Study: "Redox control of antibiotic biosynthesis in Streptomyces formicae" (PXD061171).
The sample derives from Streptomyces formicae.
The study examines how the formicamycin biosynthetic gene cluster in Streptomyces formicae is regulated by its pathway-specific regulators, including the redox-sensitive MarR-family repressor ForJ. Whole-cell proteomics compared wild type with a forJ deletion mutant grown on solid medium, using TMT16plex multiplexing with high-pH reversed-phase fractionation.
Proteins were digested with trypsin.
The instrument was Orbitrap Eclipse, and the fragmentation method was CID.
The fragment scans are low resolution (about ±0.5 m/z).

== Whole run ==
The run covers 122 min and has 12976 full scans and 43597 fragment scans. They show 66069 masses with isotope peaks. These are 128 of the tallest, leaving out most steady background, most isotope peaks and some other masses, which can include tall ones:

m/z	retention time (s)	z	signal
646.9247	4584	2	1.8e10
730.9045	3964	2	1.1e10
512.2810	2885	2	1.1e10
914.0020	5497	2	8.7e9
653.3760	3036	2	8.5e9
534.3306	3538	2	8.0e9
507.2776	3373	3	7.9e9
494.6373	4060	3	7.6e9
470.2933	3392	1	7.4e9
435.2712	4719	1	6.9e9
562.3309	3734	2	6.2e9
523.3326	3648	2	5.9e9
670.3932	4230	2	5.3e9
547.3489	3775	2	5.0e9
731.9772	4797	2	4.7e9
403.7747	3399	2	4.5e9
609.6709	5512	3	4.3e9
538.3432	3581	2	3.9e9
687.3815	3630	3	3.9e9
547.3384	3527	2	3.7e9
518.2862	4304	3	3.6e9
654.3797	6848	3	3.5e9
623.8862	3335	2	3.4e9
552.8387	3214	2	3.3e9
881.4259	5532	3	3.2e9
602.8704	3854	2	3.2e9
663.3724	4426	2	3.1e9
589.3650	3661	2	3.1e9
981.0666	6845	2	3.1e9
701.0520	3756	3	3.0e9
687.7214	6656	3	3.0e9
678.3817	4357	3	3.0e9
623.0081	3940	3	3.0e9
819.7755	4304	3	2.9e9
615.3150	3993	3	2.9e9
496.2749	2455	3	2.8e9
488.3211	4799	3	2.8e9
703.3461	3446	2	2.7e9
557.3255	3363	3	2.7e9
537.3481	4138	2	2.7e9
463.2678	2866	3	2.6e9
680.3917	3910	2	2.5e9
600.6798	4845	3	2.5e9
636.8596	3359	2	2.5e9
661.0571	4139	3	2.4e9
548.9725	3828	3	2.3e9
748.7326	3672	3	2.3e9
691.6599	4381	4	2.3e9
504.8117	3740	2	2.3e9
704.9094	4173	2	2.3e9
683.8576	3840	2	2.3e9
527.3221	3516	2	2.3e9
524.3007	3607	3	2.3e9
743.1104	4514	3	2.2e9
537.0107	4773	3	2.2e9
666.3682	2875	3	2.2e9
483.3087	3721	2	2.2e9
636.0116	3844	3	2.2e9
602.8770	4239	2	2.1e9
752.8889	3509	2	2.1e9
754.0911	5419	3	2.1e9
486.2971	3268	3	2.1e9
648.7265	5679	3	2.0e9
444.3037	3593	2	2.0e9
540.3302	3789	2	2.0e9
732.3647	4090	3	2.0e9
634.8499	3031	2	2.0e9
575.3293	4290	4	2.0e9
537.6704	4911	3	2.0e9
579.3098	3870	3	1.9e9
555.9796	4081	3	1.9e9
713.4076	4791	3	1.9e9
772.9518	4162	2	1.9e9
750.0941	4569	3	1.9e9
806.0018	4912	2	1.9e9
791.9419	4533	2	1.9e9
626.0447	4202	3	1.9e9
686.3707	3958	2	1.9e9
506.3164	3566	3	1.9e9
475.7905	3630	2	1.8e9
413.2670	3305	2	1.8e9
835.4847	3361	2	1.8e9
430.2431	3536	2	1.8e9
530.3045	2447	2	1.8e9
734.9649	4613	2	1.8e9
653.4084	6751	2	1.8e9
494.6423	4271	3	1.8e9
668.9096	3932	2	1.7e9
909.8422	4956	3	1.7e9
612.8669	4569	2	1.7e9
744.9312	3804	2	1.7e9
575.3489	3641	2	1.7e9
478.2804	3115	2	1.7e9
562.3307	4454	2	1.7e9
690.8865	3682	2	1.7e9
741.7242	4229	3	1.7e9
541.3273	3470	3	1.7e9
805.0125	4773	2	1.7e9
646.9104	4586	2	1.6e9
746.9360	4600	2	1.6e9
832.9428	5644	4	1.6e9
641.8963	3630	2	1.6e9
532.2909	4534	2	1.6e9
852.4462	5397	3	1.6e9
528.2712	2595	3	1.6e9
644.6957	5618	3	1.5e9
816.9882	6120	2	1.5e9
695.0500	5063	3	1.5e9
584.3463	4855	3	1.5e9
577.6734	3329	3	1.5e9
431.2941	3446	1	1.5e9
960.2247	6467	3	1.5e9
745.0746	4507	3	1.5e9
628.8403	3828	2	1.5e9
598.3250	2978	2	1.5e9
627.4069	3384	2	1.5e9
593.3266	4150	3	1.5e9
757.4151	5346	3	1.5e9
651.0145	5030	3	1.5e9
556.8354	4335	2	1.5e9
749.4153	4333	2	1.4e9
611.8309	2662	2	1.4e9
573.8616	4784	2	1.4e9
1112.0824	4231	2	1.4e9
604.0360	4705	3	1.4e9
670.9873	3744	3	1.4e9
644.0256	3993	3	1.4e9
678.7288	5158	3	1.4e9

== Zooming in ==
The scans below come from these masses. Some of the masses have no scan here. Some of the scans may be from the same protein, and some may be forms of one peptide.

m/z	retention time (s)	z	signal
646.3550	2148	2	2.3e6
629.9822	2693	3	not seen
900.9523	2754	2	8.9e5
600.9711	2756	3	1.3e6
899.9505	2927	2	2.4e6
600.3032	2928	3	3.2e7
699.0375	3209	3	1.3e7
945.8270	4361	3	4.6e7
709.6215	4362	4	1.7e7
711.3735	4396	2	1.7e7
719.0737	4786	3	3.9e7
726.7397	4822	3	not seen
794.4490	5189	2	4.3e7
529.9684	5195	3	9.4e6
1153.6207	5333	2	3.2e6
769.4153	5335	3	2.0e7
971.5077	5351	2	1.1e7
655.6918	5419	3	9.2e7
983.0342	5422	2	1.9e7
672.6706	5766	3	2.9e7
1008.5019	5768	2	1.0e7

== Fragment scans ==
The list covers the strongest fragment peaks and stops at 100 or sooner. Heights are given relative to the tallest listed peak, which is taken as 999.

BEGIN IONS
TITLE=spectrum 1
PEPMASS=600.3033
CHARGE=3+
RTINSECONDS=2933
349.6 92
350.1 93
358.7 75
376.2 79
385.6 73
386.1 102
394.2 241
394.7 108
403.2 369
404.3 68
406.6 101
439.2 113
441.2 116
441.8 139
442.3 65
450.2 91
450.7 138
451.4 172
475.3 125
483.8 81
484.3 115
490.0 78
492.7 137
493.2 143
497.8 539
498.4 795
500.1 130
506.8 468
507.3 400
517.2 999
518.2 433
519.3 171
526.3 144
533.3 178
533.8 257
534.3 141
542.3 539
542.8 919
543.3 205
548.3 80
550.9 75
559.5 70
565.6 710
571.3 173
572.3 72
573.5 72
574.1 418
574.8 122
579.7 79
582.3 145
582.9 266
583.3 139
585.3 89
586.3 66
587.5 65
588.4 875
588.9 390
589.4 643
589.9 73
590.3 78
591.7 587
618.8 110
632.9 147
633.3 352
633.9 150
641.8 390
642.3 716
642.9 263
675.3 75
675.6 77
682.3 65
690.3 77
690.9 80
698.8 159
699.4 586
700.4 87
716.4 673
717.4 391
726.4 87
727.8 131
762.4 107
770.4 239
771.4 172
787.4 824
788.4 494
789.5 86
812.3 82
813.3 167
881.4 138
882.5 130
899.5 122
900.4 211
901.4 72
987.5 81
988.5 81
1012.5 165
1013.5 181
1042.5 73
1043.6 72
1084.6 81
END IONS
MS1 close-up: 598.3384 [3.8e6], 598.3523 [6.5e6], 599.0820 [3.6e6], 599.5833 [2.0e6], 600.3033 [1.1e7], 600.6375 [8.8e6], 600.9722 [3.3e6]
Explained peaks:
* 403.2 = y4
* 517.2 = y5
* 588.4 = y6
* 716.4 = y7
* 358.7 = y7++
* 787.4 = y8
* 394.2 = y8++
* 900.4 = y9
* 987.5 = y10
* 812.3 = b7
* 899.5 = b8
* 450.2 = b8++
* 1012.5 = b9
* 506.8 = b9++
* 542.8 = b10++
* 641.8 = b12++
* 698.8 = b13++
* 727.8 = b14++
* 571.3 = y6-NH3
* 881.4 = b8-H2O
* 404.3 = y4 isotope
* 518.2 = y5 isotope
* 572.3 = y6-NH3 isotope
* 717.4 = y7 isotope
* 788.4 = y8 isotope
* 901.4 = y9 isotope
Leading candidate: AHLSQFQSIAQANGGNR (0.99)
Source protein: Aminopeptidase Y (Arg, Lys, Leu preference) (KY5_6276c, A0A291QII5)

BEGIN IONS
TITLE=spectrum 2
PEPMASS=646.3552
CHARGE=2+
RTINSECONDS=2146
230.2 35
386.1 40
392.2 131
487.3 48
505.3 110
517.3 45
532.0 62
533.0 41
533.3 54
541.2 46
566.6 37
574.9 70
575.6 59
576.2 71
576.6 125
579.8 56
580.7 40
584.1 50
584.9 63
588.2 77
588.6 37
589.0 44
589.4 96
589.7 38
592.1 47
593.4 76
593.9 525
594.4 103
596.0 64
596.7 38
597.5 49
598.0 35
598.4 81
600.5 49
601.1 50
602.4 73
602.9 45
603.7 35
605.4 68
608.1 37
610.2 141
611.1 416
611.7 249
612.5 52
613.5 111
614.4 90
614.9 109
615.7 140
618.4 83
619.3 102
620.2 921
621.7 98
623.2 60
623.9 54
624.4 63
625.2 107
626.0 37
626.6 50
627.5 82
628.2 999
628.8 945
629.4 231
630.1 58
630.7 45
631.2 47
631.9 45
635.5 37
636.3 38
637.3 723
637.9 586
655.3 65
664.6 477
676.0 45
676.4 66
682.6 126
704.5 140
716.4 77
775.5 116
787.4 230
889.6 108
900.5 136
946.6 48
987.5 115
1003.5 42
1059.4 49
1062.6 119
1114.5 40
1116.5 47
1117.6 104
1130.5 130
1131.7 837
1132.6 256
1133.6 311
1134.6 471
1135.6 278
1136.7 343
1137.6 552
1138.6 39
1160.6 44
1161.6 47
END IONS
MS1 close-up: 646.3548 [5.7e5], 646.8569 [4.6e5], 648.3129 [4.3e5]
Relative to scan 1, this peptide measures about 507.19 Da lighter. Shared peaks include that scan's y5, y6, y7, y8 and y9. Moved by the same mass: that scan's b8 to 392.2 (b1 here), b9 to 505.3 (b2 here).
Explained peaks:
* 517.3 = y5
* 588.2 = y6
* 716.4 = y7
* 787.4 = y8
* 900.5 = y9
* 392.2 = b1
* 505.3 = b2
* 576.6 = b3
* 704.5 = b4
* 775.5 = b5
* 889.6 = b6
* 946.6 = b7
* 1003.5 = b8
* 1117.6 = b9
* 487.3 = b2-H2O
* 676.4 = a4
* 637.3 = precursor-H2O++
Leading candidate: [+304.2071]-SIAQANGGNR (0.90)
Source protein: Aminopeptidase Y (Arg, Lys, Leu preference) (KY5_6276c, A0A291QII5)

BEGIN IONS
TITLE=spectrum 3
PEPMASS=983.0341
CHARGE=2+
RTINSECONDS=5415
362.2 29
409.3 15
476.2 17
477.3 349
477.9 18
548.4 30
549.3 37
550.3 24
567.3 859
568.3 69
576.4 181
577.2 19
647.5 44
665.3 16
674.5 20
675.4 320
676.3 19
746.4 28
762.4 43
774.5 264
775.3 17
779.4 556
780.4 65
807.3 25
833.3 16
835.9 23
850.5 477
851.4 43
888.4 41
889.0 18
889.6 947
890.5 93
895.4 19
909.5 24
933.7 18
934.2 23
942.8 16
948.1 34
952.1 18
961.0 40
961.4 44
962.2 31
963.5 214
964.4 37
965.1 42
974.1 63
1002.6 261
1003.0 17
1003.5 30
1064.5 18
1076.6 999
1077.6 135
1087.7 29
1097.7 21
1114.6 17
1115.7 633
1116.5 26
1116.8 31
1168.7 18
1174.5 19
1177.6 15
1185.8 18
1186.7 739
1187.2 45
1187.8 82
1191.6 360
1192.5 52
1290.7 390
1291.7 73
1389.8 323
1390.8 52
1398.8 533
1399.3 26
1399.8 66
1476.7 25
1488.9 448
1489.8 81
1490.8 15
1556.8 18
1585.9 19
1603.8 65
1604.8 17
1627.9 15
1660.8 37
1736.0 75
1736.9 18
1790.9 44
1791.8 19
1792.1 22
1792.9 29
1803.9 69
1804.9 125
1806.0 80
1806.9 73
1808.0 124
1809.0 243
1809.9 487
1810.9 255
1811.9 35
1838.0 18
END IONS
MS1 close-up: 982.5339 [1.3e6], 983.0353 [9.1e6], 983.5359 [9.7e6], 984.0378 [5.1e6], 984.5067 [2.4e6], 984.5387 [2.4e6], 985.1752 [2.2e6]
Explained peaks:
* 567.3 = y5
* 779.4 = y7
* 850.5 = y8
* 963.5 = y9
* 1076.6 = y10
* 1191.6 = y11
* 1290.7 = y12
* 1389.8 = y13
* 1488.9 = y14
* 1603.8 = y15
* 362.2 = b1
* 477.3 = b2
* 576.4 = b3
* 675.4 = b4
* 774.5 = b5
* 889.6 = b6
* 1002.6 = b7
* 1115.7 = b8
* 1186.7 = b9
* 1398.8 = b11
* 1556.8 = b13
* 1627.9 = b14
* 1790.9 = b15
* 549.3 = y5-H2O
* 762.4 = y7-NH3
* 1585.9 = y15-H2O
* 1097.7 = b8-H2O
* 1168.7 = b9-H2O
* 548.4 = a3
* 647.5 = a4
* 746.4 = a5
* 1087.7 = a8
* 974.1 = precursor-H2O++
* 568.3 = y5 isotope
* 577.2 = b3 isotope
* 676.3 = b4 isotope
* 780.4 = y7 isotope
* 851.4 = y8 isotope
* 890.5 = b6 isotope
* 964.4 = y9 isotope
* 1077.6 = y10 isotope
* 1192.5 = y11 isotope
* 1291.7 = y12 isotope
* 1390.8 = y13 isotope
* 1489.8 = y14 isotope
* 1604.8 = y15 isotope
* 1791.8 = b15 isotope
Leading candidate: [+304.2071]-GDVVVDLLAPDGTAYR (0.99)
Source protein: Aminopeptidase Y (Arg, Lys, Leu preference) (KY5_6276c, A0A291QII5)

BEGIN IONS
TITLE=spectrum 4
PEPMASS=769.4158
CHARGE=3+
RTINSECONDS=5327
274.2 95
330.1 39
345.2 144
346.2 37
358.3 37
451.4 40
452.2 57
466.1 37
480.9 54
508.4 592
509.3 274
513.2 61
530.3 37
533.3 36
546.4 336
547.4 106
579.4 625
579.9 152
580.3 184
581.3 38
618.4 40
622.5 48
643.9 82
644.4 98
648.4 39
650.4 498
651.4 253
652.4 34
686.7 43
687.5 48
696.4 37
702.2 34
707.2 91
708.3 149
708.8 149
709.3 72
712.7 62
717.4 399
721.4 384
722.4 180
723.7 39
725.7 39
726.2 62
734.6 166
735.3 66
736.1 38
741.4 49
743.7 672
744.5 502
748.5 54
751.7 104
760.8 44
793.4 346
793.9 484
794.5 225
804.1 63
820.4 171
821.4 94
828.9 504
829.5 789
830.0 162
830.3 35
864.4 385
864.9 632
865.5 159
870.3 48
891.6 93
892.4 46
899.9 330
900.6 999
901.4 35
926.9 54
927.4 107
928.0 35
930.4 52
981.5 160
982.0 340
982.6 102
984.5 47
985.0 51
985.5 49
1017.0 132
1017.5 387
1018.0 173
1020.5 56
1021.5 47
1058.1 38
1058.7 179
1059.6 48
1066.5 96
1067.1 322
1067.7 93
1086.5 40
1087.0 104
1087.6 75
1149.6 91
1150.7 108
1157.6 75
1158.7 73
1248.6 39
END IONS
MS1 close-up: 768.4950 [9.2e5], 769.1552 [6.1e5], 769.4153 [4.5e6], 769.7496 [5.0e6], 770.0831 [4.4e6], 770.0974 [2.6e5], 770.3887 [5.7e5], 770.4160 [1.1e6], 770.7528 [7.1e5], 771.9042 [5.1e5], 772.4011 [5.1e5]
Explained peaks:
* 274.2 = y2
* 345.2 = y3
* 508.4 = y4
* 579.4 = y5
* 650.4 = y6
* 721.4 = y7
* 820.4 = y8
* 891.6 = y9
* 1020.5 = y10
* 1149.6 = y11
* 546.4 = b3
* 1058.7 = b8
* 1157.6 = b9
* 643.9 = b10++
* 708.8 = b11++
* 793.9 = b13++
* 828.9 = b14++
* 864.9 = b15++
* 899.9 = b16++
* 982.0 = b17++
* 1017.5 = b18++
* 1066.5 = b19++
* 509.3 = y4 isotope
* 547.4 = b3 isotope
* 651.4 = y6 isotope
* 722.4 = y7 isotope
* 821.4 = y8 isotope
* 1059.6 = b8 isotope
Leading candidate: [+304.2071]-AAVPTDAQVEEAVAAAYAVR (0.99)
Source protein: Aldehyde dehydrogenase family protein (KY5_5834, A0A291QGX0)

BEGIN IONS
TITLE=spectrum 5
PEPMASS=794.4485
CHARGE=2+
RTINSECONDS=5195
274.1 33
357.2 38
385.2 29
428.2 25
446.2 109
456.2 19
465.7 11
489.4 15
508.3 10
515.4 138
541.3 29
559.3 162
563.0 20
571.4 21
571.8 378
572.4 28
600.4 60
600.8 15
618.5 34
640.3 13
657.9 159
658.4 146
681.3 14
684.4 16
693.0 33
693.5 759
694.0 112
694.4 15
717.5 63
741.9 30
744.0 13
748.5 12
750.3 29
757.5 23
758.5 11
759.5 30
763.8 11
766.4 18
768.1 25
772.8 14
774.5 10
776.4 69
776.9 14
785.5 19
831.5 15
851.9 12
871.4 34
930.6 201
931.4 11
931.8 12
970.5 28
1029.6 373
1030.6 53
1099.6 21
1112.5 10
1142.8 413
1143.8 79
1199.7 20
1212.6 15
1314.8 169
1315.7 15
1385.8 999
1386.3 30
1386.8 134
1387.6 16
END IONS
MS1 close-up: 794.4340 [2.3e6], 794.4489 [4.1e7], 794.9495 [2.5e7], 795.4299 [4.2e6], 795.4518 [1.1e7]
Explained peaks:
* 274.1 = y3
* 446.2 = y5
* 559.3 = y6
* 658.4 = y7
* 871.4 = y10
* 970.5 = y11
* 1099.6 = y12
* 618.5 = b3
* 717.5 = b4
* 930.6 = b7
* 1029.6 = b8
* 1142.8 = b9
* 1199.7 = b10
* 1314.8 = b11
* 1385.8 = b12
* 428.2 = y5-H2O
* 541.3 = y6-H2O
* 600.4 = b3-H2O
* 931.4 = b7 isotope
* 1030.6 = b8 isotope
* 1143.8 = b9 isotope
* 1315.7 = b11 isotope
Leading candidate: [+304.2071]-ALEVGGVVIGDAPS (0.99)
Source protein: Aldehyde dehydrogenase family protein (KY5_5834, A0A291QGX0)

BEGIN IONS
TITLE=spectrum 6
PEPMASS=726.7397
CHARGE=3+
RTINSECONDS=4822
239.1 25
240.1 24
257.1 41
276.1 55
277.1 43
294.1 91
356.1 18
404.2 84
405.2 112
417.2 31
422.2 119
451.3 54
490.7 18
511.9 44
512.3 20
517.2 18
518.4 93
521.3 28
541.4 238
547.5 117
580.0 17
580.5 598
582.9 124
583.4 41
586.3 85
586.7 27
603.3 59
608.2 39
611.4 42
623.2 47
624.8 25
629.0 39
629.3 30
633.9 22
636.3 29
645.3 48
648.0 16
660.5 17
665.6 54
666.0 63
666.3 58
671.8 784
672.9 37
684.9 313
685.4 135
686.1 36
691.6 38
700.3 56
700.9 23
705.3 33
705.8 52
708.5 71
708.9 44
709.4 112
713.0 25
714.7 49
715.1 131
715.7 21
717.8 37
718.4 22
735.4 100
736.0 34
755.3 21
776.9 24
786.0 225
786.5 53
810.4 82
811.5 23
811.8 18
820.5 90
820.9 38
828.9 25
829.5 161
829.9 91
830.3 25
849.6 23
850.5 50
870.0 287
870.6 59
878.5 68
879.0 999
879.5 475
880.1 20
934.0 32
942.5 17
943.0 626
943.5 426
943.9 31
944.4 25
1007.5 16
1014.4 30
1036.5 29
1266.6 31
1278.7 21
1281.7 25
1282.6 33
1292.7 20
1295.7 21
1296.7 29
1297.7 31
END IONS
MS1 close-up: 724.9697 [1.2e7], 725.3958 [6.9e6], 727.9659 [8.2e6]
Explained peaks:
* 294.1 = y2
* 422.2 = y3
* 521.3 = y4
* 608.2 = y5
* 709.4 = y6
* 810.4 = y7
* 1014.4 = y9
* 547.5 = b5++
* 582.9 = b6++
* 611.4 = b7++
* 684.9 = b8++
* 735.4 = b9++
* 786.0 = b10++
* 829.5 = b11++
* 879.0 = b12++
* 943.0 = b13++
* 404.2 = y3-H2O
* 405.2 = y3-NH3
* 820.5 = b11-H2O++
* 870.0 = b12-H2O++
* 811.5 = y7 isotope
Leading candidate: [+304.2071]-GK[+304.2071]LDAAGFTTSVQQF (0.99)
Source protein: Aminopeptidase Y (Arg, Lys, Leu preference) (KY5_6276c, A0A291QII5)

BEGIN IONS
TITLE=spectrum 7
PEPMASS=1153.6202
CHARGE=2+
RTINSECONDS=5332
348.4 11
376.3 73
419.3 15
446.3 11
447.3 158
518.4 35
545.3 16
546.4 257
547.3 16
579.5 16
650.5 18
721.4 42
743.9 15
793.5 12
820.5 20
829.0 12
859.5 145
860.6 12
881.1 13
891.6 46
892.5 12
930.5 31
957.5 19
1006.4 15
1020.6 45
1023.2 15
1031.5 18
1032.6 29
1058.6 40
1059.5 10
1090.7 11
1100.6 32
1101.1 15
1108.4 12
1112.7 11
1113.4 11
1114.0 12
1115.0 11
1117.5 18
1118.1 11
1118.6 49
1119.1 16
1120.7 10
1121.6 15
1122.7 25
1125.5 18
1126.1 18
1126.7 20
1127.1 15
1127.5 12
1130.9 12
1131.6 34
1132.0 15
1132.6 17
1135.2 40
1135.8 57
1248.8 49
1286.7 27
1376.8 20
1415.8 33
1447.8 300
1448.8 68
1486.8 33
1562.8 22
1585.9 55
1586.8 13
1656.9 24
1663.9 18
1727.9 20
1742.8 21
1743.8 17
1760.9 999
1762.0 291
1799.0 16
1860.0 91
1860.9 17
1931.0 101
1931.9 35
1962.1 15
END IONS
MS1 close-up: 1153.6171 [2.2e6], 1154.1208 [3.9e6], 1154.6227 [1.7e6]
The same neutral mass as scan 4, at another charge and at about the same time. Shared peaks include scan 4's b3, b8, y7, y8, y9 and y10.
Explained peaks:
* 721.4 = y7
* 820.5 = y8
* 891.6 = y9
* 1020.6 = y10
* 1248.8 = y12
* 1376.8 = y13
* 1447.8 = y14
* 1562.8 = y15
* 1760.9 = y17
* 1860.0 = y18
* 1931.0 = y19
* 376.3 = b1
* 447.3 = b2
* 546.4 = b3
* 859.5 = b6
* 1058.6 = b8
* 1286.7 = b10
* 1415.8 = b11
* 1486.8 = b12
* 1585.9 = b13
* 1656.9 = b14
* 1727.9 = b15
* 1799.0 = b16
* 1962.1 = b17
* 1131.6 = y11-H2O
* 1742.8 = y17-H2O
* 518.4 = a3
* 547.3 = b3 isotope
* 860.6 = b6 isotope
* 892.5 = y9 isotope
* 1059.5 = b8 isotope
* 1448.8 = y14 isotope
* 1586.8 = b13 isotope
* 1762.0 = y17 isotope
* 1860.9 = y18 isotope
* 1931.9 = y19 isotope
Leading candidate: [+304.2071]-AAVPTDAQVEEAVAAAYAVR (0.99)
Source protein: Aldehyde dehydrogenase family protein (KY5_5834, A0A291QGX0)

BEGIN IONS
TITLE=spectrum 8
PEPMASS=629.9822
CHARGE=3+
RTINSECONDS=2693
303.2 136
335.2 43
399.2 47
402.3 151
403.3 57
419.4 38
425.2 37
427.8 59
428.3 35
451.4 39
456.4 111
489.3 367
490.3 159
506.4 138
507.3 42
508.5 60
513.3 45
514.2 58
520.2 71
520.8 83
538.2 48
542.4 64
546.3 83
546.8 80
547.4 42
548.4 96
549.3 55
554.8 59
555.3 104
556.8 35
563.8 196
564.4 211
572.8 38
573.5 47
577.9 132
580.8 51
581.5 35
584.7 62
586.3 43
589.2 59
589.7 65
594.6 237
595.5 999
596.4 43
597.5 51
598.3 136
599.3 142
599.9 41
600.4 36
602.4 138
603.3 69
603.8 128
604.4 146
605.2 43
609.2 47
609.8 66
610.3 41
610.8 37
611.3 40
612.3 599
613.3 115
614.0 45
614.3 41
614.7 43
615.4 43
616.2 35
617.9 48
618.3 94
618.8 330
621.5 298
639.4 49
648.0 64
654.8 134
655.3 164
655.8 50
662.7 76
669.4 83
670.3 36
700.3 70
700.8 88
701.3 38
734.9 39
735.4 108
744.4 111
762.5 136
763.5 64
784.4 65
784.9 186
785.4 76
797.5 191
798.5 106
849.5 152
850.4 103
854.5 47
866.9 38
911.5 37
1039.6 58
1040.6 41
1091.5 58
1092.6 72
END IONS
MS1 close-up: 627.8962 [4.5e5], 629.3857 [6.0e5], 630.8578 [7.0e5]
Explained peaks:
* 303.2 = y2
* 402.3 = y3
* 489.3 = y4
* 602.4 = y5
* 762.5 = y6
* 849.5 = y7
* 425.2 = y7++
* 1091.5 = y10
* 546.3 = y10++
* 506.4 = b2
* 669.4 = b3
* 797.5 = b4
* 854.5 = b5
* 911.5 = b6
* 1039.6 = b7
* 563.8 = b8++
* 403.3 = y3 isotope
* 490.3 = y4 isotope
* 507.3 = b2 isotope
* 603.3 = y5 isotope
* 670.3 = b3 isotope
* 763.5 = y6 isotope
* 798.5 = b4 isotope
* 850.4 = y7 isotope
* 1040.6 = b7 isotope
Leading candidate: [+304.2071]-SNYQGGQSC[+57.0215]ISVQR (0.99)
Source protein: Aldehyde dehydrogenase family protein (KY5_5834, A0A291QGX0)

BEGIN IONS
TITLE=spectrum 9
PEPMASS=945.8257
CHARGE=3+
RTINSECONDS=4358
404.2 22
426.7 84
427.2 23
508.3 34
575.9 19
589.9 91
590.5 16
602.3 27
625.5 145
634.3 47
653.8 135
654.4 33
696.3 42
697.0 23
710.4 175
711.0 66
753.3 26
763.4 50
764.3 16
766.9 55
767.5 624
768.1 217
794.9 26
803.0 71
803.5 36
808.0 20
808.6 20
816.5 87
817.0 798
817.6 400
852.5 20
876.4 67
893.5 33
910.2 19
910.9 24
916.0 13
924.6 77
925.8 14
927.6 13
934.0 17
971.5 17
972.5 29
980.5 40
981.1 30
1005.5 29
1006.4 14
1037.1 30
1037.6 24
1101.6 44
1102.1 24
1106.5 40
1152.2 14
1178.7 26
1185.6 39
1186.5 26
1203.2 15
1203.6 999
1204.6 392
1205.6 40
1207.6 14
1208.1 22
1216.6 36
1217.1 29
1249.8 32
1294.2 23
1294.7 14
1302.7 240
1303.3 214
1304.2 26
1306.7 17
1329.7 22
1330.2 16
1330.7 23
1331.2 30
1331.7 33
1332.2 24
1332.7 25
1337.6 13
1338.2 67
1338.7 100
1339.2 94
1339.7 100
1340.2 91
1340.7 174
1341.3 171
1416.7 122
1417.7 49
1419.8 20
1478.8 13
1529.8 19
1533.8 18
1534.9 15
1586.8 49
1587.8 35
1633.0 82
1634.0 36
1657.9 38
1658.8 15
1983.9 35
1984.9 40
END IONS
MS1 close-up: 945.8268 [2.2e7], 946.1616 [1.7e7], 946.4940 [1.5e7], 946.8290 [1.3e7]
Explained peaks:
* 404.2 = y4
* 634.3 = y6
* 763.4 = y7
* 876.4 = y8
* 1005.5 = y9
* 1106.5 = y10
* 1203.6 = y11
* 602.3 = y11++
* 1416.7 = y13
* 1529.8 = y14
* 1586.8 = y15
* 1657.9 = y16
* 910.9 = y17++
* 1983.9 = y18
* 852.5 = b2
* 426.7 = b2++
* 508.3 = b3++
* 1178.7 = b4
* 589.9 = b4++
* 1249.8 = b5
* 625.5 = b5++
* 653.8 = b6++
* 1419.8 = b7
* 710.4 = b7++
* 1533.8 = b8
* 767.5 = b8++
* 1633.0 = b9
* 817.0 = b9++
* 980.5 = b12++
* 1037.1 = b13++
* 1101.6 = b14++
* 1216.6 = b16++
* 1331.2 = b19++
* 1185.6 = y11-H2O
* 1302.7 = y12 or b18++
* 764.3 = y7 isotope
* 1006.4 = y9 isotope
* 1186.5 = y11-H2O isotope
* 1204.6 = y11 isotope
* 1417.7 = y13 isotope
* 1534.9 = b8 isotope
* 1587.8 = y15 isotope
* 1634.0 = b9 isotope
* 1658.8 = y16 isotope
* 1984.9 = y18 isotope
Leading candidate: [+304.2071]-K[+304.2071]DYYAGLNVPTEIETEGDGR (0.99)
Source protein: Aminopeptidase Y (Arg, Lys, Leu preference) (KY5_6276c, A0A291QII5)

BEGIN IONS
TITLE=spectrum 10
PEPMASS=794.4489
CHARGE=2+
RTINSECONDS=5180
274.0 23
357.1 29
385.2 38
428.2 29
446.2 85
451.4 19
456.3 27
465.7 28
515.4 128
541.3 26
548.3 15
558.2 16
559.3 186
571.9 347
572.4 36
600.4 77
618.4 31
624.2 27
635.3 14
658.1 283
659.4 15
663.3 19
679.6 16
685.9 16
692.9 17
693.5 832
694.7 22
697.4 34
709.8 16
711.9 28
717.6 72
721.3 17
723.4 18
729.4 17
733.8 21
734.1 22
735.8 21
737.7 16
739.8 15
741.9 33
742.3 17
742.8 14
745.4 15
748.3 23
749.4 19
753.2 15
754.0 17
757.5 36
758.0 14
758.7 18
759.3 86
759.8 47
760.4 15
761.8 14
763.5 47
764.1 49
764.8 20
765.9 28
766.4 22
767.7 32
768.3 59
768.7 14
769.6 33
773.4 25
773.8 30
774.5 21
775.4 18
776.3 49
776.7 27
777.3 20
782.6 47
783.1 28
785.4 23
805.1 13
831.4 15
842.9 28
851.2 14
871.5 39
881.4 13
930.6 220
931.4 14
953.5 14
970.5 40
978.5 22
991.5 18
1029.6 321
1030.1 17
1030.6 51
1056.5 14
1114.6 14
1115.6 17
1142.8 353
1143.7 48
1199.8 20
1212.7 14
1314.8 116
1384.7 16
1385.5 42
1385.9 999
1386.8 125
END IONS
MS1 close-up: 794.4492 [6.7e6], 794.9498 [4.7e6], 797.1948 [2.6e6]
Same precursor as scan 5 and at about the same time. Recurring here: scan 5's b10, b11, b12, y3, y5, y6, y10 and y11.
Explained peaks:
* 274.0 = y3
* 446.2 = y5
* 559.3 = y6
* 871.5 = y10
* 970.5 = y11
* 618.4 = b3
* 717.6 = b4
* 774.5 = b5
* 930.6 = b7
* 1029.6 = b8
* 1142.8 = b9
* 1199.8 = b10
* 1314.8 = b11
* 1385.9 = b12
* 428.2 = y5-H2O
* 541.3 = y6-H2O
* 600.4 = b3-H2O
* 1143.7 = b9 isotope
* 1386.8 = b12 isotope
Leading candidate: [+304.2071]-ALEVGGVVIGDAPS (0.99)
Source protein: Aldehyde dehydrogenase family protein (KY5_5834, A0A291QGX0)

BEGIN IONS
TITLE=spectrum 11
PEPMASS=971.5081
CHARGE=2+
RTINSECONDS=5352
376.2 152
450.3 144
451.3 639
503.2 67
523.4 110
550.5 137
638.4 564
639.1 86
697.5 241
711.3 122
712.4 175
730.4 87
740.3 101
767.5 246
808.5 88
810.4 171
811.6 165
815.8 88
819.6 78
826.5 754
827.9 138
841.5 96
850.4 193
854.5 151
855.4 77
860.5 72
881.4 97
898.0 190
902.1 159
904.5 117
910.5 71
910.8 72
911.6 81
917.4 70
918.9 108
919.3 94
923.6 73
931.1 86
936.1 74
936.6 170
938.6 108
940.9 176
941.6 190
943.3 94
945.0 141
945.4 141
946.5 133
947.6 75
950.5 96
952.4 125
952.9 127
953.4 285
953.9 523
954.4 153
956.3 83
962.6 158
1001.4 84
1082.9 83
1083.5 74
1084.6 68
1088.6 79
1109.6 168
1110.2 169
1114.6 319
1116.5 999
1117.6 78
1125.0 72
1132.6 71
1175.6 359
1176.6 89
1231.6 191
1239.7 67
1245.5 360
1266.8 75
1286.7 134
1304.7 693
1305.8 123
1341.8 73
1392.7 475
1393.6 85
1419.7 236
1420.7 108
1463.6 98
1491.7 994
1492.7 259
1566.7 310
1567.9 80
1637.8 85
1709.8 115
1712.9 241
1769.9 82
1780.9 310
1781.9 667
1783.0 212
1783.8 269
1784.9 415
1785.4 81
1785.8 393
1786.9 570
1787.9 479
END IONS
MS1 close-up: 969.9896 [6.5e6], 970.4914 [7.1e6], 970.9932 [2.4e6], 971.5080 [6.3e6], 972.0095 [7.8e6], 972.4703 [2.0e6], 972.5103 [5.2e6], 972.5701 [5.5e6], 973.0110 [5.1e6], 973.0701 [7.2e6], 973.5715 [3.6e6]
Explained peaks:
* 451.3 = y1
* 550.5 = y2
* 697.5 = y3
* 826.5 = y4
* 941.6 = y5
* 1088.6 = y6
* 1175.6 = y7
* 1304.7 = y8
* 1419.7 = y9
* 1566.7 = y10
* 376.2 = b1
* 523.4 = b2
* 638.4 = b3
* 767.5 = b4
* 854.5 = b5
* 1001.4 = b6
* 1116.5 = b7
* 1245.5 = b8
* 1392.7 = b9
* 1491.7 = b10
* 808.5 = y4-H2O
* 923.6 = y5-H2O
* 1286.7 = y8-H2O
* 962.6 = precursor-H2O++
* 855.4 = b5 isotope
* 1117.6 = b7 isotope
* 1176.6 = y7 isotope
* 1305.8 = y8 isotope
* 1393.6 = b9 isotope
* 1420.7 = y9 isotope
* 1492.7 = b10 isotope
* 1567.9 = y10 isotope
Leading candidate: [+304.2071]-AFDESFDEFVK[+304.2071] (0.99)
Source protein: ESAT-6-like protein (KY5_4649, A0A291QDU2)

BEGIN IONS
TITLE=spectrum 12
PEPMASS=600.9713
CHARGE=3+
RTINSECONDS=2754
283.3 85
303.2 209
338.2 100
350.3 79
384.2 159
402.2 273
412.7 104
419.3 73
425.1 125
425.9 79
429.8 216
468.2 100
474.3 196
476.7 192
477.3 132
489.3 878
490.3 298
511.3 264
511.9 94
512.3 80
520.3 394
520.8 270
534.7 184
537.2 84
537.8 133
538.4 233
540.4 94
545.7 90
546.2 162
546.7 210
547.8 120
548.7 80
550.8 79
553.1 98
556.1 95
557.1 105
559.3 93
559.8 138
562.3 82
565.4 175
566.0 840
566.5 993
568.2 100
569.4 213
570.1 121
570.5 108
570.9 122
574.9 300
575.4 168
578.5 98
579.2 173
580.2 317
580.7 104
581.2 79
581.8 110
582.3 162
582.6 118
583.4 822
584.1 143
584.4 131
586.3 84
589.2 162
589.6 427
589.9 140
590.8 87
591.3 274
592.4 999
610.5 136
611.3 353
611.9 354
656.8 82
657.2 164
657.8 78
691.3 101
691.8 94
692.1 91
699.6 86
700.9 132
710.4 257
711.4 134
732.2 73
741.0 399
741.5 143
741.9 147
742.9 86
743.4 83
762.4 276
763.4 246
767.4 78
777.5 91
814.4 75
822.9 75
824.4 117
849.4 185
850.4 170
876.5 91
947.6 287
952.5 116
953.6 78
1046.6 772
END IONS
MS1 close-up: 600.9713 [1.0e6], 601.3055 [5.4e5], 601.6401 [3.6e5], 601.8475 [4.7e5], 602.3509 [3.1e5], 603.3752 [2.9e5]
Relative to scan 8, this peptide measures about 87.03 Da lighter. The peaks in common include scan 8's y2, y3, y4, y6 and y7. Moved by the same mass: scan 8's b2 to 419.3 (b1 here), b3 to 582.3 (b2 here), b4 to 710.4 (b3 here), b5 to 767.4 (b4 here), b6 to 824.4 (b5 here).
Explained peaks:
* 303.2 = y2
* 402.2 = y3
* 489.3 = y4
* 762.4 = y6
* 849.4 = y7
* 610.5 = y11++
* 419.3 = b1
* 582.3 = b2
* 710.4 = b3
* 767.4 = b4
* 824.4 = b5
* 952.5 = b6
* 520.3 = b7++
* 656.8 = b9++
* 741.0 = b11-H2O++
* 490.3 = y4 isotope
* 711.4 = b3 isotope
* 953.6 = b6 isotope
Leading candidate: [+304.2071]-NYQGGQSC[+57.0215]ISVQR (0.90)
Source protein: Aldehyde dehydrogenase family protein (KY5_5834, A0A291QGX0)

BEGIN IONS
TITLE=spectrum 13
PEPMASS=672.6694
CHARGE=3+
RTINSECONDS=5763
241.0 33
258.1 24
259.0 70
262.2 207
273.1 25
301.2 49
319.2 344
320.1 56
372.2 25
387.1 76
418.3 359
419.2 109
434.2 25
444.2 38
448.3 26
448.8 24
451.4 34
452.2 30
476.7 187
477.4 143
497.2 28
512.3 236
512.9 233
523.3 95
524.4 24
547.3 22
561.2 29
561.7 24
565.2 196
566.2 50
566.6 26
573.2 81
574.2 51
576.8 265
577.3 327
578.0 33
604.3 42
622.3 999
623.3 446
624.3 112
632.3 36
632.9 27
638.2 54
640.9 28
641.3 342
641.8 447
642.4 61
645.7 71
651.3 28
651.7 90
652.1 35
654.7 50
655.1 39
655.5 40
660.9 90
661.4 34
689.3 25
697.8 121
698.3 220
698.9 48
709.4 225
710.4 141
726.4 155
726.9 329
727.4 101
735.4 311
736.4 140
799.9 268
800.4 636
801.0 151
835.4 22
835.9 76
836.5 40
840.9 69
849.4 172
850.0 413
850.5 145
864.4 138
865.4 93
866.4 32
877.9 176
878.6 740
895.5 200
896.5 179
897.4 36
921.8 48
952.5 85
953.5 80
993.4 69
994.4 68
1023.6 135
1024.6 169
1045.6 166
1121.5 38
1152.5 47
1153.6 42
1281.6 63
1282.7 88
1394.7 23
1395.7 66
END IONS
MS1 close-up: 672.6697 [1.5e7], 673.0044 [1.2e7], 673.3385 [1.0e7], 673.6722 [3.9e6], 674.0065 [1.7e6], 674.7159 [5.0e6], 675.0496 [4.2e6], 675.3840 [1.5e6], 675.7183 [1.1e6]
Explained peaks:
* 262.2 = y2
* 319.2 = y3
* 418.3 = y4
* 565.2 = y5
* 622.3 = y6
* 735.4 = y7
* 864.4 = y8
* 993.4 = y9
* 497.2 = y9++
* 1121.5 = y11
* 561.2 = y11++
* 523.3 = b2
* 709.4 = b3
* 895.5 = b4
* 952.5 = b5
* 476.7 = b5++
* 1023.6 = b6
* 512.3 = b6++
* 1152.5 = b7
* 576.8 = b7++
* 1281.6 = b8
* 641.3 = b8++
* 1394.7 = b9
* 698.3 = b9++
* 726.9 = b10++
* 799.9 = b11++
* 849.4 = b12++
* 877.9 = b13++
* 301.2 = y3-H2O
* 547.3 = y5-H2O
* 604.3 = y6-H2O
* 632.3 = b8-H2O++
* 419.2 = y4 isotope
* 524.4 = b2 isotope
* 566.2 = y5 isotope
* 623.3 = y6 isotope
* 736.4 = y7 isotope
* 865.4 = y8 isotope
* 1153.6 = b7 isotope
Leading candidate: [+304.2071]-FAWWGAEELGM[+15.9949]VGSR (0.99)
Source protein: Aminopeptidase Y (Arg, Lys, Leu preference) (KY5_6276c, A0A291QII5)

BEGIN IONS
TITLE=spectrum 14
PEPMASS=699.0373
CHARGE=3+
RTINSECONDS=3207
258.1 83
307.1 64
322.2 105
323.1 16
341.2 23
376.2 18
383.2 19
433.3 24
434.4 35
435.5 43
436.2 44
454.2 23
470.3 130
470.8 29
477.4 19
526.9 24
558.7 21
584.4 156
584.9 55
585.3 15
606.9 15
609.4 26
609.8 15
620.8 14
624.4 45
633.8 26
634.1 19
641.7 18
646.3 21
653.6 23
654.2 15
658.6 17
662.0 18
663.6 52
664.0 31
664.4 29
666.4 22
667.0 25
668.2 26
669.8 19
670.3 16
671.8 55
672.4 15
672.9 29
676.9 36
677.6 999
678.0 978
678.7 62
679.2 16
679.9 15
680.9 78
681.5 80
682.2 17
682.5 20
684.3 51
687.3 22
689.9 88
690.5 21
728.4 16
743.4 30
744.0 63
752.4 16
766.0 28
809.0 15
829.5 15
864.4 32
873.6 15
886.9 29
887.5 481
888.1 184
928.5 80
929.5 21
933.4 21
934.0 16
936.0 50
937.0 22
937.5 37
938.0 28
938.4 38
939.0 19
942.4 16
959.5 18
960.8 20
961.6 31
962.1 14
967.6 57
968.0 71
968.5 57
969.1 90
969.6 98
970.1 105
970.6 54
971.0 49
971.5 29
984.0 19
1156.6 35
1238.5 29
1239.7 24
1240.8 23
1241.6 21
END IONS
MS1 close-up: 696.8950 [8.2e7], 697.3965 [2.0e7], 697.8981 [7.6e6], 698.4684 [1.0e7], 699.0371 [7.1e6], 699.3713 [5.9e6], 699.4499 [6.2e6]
Explained peaks:
* 322.2 = y2
* 928.5 = y7
* 1156.6 = y9
* 470.3 = b3++
* 584.4 = b5++
* 766.0 = b8++
* 887.5 = b10++
* 929.5 = y7 isotope
Leading candidate: [+304.2071]-SK[+304.2071]DLDVTYQDM[+15.9949]R (0.90)
Source protein: ESAT-6-like protein (KY5_4649, A0A291QDU2)

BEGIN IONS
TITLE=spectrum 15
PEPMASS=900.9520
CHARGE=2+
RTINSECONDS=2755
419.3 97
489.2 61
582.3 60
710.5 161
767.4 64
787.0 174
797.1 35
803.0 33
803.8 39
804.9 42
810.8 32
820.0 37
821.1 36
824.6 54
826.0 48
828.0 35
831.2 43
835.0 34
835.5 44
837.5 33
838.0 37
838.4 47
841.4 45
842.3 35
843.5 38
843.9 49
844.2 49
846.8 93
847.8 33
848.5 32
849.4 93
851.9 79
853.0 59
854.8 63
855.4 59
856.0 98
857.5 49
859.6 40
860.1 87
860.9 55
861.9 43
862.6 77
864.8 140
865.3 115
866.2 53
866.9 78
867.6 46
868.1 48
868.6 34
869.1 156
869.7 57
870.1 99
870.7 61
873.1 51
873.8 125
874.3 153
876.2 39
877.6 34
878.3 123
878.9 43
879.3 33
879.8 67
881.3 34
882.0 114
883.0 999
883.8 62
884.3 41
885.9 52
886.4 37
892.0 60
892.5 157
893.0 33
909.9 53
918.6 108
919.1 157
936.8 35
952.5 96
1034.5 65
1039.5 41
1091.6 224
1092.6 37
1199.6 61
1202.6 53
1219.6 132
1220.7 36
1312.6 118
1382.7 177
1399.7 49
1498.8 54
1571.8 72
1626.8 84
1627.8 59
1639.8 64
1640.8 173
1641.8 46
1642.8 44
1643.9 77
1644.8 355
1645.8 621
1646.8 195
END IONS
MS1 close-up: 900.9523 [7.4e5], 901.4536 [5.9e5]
The same neutral mass as scan 12, at another charge and at about the same time. Shared peaks include that scan's b1, b2, b3, b4, b5, b6 and y7.
Explained peaks:
* 849.4 = y7
* 1034.5 = y9
* 1091.6 = y10
* 1219.6 = y11
* 1382.7 = y12
* 419.3 = b1
* 582.3 = b2
* 710.5 = b3
* 767.4 = b4
* 824.6 = b5
* 952.5 = b6
* 1039.5 = b7
* 1199.6 = b8
* 1312.6 = b9
* 1399.7 = b10
* 1498.8 = b11
* 1626.8 = b12
* 1202.6 = y11-NH3
* 1092.6 = y10 isotope
* 1220.7 = y11 isotope
* 1627.8 = b12 isotope
Leading candidate: [+304.2071]-NYQGGQSC[+57.0215]ISVQR (0.99)
Source protein: Aldehyde dehydrogenase family protein (KY5_5834, A0A291QGX0)

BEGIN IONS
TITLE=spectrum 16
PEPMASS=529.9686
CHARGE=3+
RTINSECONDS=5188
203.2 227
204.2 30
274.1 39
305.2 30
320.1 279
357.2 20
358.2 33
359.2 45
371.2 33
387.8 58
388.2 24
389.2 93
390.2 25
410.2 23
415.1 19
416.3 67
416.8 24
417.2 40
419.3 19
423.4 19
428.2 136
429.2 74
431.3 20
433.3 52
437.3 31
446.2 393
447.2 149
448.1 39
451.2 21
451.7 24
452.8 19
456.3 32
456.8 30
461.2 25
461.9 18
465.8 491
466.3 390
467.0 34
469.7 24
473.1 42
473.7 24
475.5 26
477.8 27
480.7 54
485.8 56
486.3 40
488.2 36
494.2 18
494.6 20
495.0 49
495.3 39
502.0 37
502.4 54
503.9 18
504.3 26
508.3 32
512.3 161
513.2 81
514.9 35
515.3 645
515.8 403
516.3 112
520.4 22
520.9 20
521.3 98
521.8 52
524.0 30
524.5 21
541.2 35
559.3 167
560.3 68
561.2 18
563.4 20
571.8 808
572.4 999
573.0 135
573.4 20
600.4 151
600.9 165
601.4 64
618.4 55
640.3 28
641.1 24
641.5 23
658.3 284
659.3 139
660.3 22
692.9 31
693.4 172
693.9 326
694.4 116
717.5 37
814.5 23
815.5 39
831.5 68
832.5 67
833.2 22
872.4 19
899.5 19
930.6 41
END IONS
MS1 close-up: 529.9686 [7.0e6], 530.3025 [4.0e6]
Same neutral mass as scan 10, at another charge and at about the same time. Shared peaks include that scan's b3, b4, b7, y3, y5 and y6.
Explained peaks:
* 203.2 = y2
* 274.1 = y3
* 389.2 = y4
* 446.2 = y5
* 559.3 = y6
* 814.5 = y9
* 618.4 = b3
* 717.5 = b4
* 831.5 = b6
* 930.6 = b7
* 465.8 = b7++
* 515.3 = b8++
* 571.8 = b9++
* 693.4 = b12++
* 371.2 = y4-H2O
* 428.2 = y5-H2O
* 600.4 = b3-H2O or b10++
* 658.3 = y7 or b11++
* 390.2 = y4 isotope
* 447.2 = y5 isotope
* 560.3 = y6 isotope
Leading candidate: [+304.2071]-ALEVGGVVIGDAPS (0.90)
Source protein: Aldehyde dehydrogenase family protein (KY5_5834, A0A291QGX0)

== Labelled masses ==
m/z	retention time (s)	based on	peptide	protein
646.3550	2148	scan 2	[+304.2071]-SIAQANGGNR	Aminopeptidase Y (Arg, Lys, Leu preference) (A0A291QII5)
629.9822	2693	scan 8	[+304.2071]-SNYQGGQSC[+57.0215]ISVQR	Aldehyde dehydrogenase family protein (A0A291QGX0)
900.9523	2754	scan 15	[+304.2071]-NYQGGQSC[+57.0215]ISVQR	Aldehyde dehydrogenase family protein (A0A291QGX0)
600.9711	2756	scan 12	[+304.2071]-NYQGGQSC[+57.0215]ISVQR	Aldehyde dehydrogenase family protein (A0A291QGX0)
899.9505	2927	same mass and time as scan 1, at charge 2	AHLSQFQSIAQANGGNR	Aminopeptidase Y (Arg, Lys, Leu preference) (A0A291QII5)
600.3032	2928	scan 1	AHLSQFQSIAQANGGNR	Aminopeptidase Y (Arg, Lys, Leu preference) (A0A291QII5)
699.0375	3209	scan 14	[+304.2071]-SK[+304.2071]DLDVTYQDM[+15.9949]R	ESAT-6-like protein (A0A291QDU2)
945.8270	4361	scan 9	[+304.2071]-K[+304.2071]DYYAGLNVPTEIETEGDGR	Aminopeptidase Y (Arg, Lys, Leu preference) (A0A291QII5)
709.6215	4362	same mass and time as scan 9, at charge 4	[+304.2071]-K[+304.2071]DYYAGLNVPTEIETEGDGR	Aminopeptidase Y (Arg, Lys, Leu preference) (A0A291QII5)
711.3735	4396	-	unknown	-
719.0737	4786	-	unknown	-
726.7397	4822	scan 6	[+304.2071]-GK[+304.2071]LDAAGFTTSVQQF	Aminopeptidase Y (Arg, Lys, Leu preference) (A0A291QII5)
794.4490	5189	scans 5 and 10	[+304.2071]-ALEVGGVVIGDAPS	Aldehyde dehydrogenase family protein (A0A291QGX0)
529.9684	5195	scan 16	[+304.2071]-ALEVGGVVIGDAPS	Aldehyde dehydrogenase family protein (A0A291QGX0)
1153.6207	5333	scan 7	[+304.2071]-AAVPTDAQVEEAVAAAYAVR	Aldehyde dehydrogenase family protein (A0A291QGX0)
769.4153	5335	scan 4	[+304.2071]-AAVPTDAQVEEAVAAAYAVR	Aldehyde dehydrogenase family protein (A0A291QGX0)
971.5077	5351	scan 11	[+304.2071]-AFDESFDEFVK[+304.2071]	ESAT-6-like protein (A0A291QDU2)
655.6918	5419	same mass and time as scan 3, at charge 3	[+304.2071]-GDVVVDLLAPDGTAYR	Aminopeptidase Y (Arg, Lys, Leu preference) (A0A291QII5)
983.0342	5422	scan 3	[+304.2071]-GDVVVDLLAPDGTAYR	Aminopeptidase Y (Arg, Lys, Leu preference) (A0A291QII5)
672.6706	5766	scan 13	[+304.2071]-FAWWGAEELGM[+15.9949]VGSR	Aminopeptidase Y (Arg, Lys, Leu preference) (A0A291QII5)
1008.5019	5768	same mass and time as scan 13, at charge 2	[+304.2071]-FAWWGAEELGM[+15.9949]VGSR	Aminopeptidase Y (Arg, Lys, Leu preference) (A0A291QII5)

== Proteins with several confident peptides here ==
- Scans 1, 2, 3, 6, 9 and 13: 6 peptides of Aminopeptidase Y (Arg, Lys, Leu preference) (KY5_6276c, A0A291QII5). These scans cover residues 55-71, 87-101, 169-183, 227-246 and 375-390 of its 442 residues.
- Scans 4, 5, 7, 8, 10, 12, 15 and 16: 4 peptides of Aldehyde dehydrogenase family protein (KY5_5834, A0A291QGX0). These scans cover residues 34-53, 279-292 and 427-440 of its 481 residues.
- Scans 11 and 14: 2 peptides of ESAT-6-like protein (KY5_4649, A0A291QDU2). These scans cover residues 2-13 and 53-63 of its 99 residues.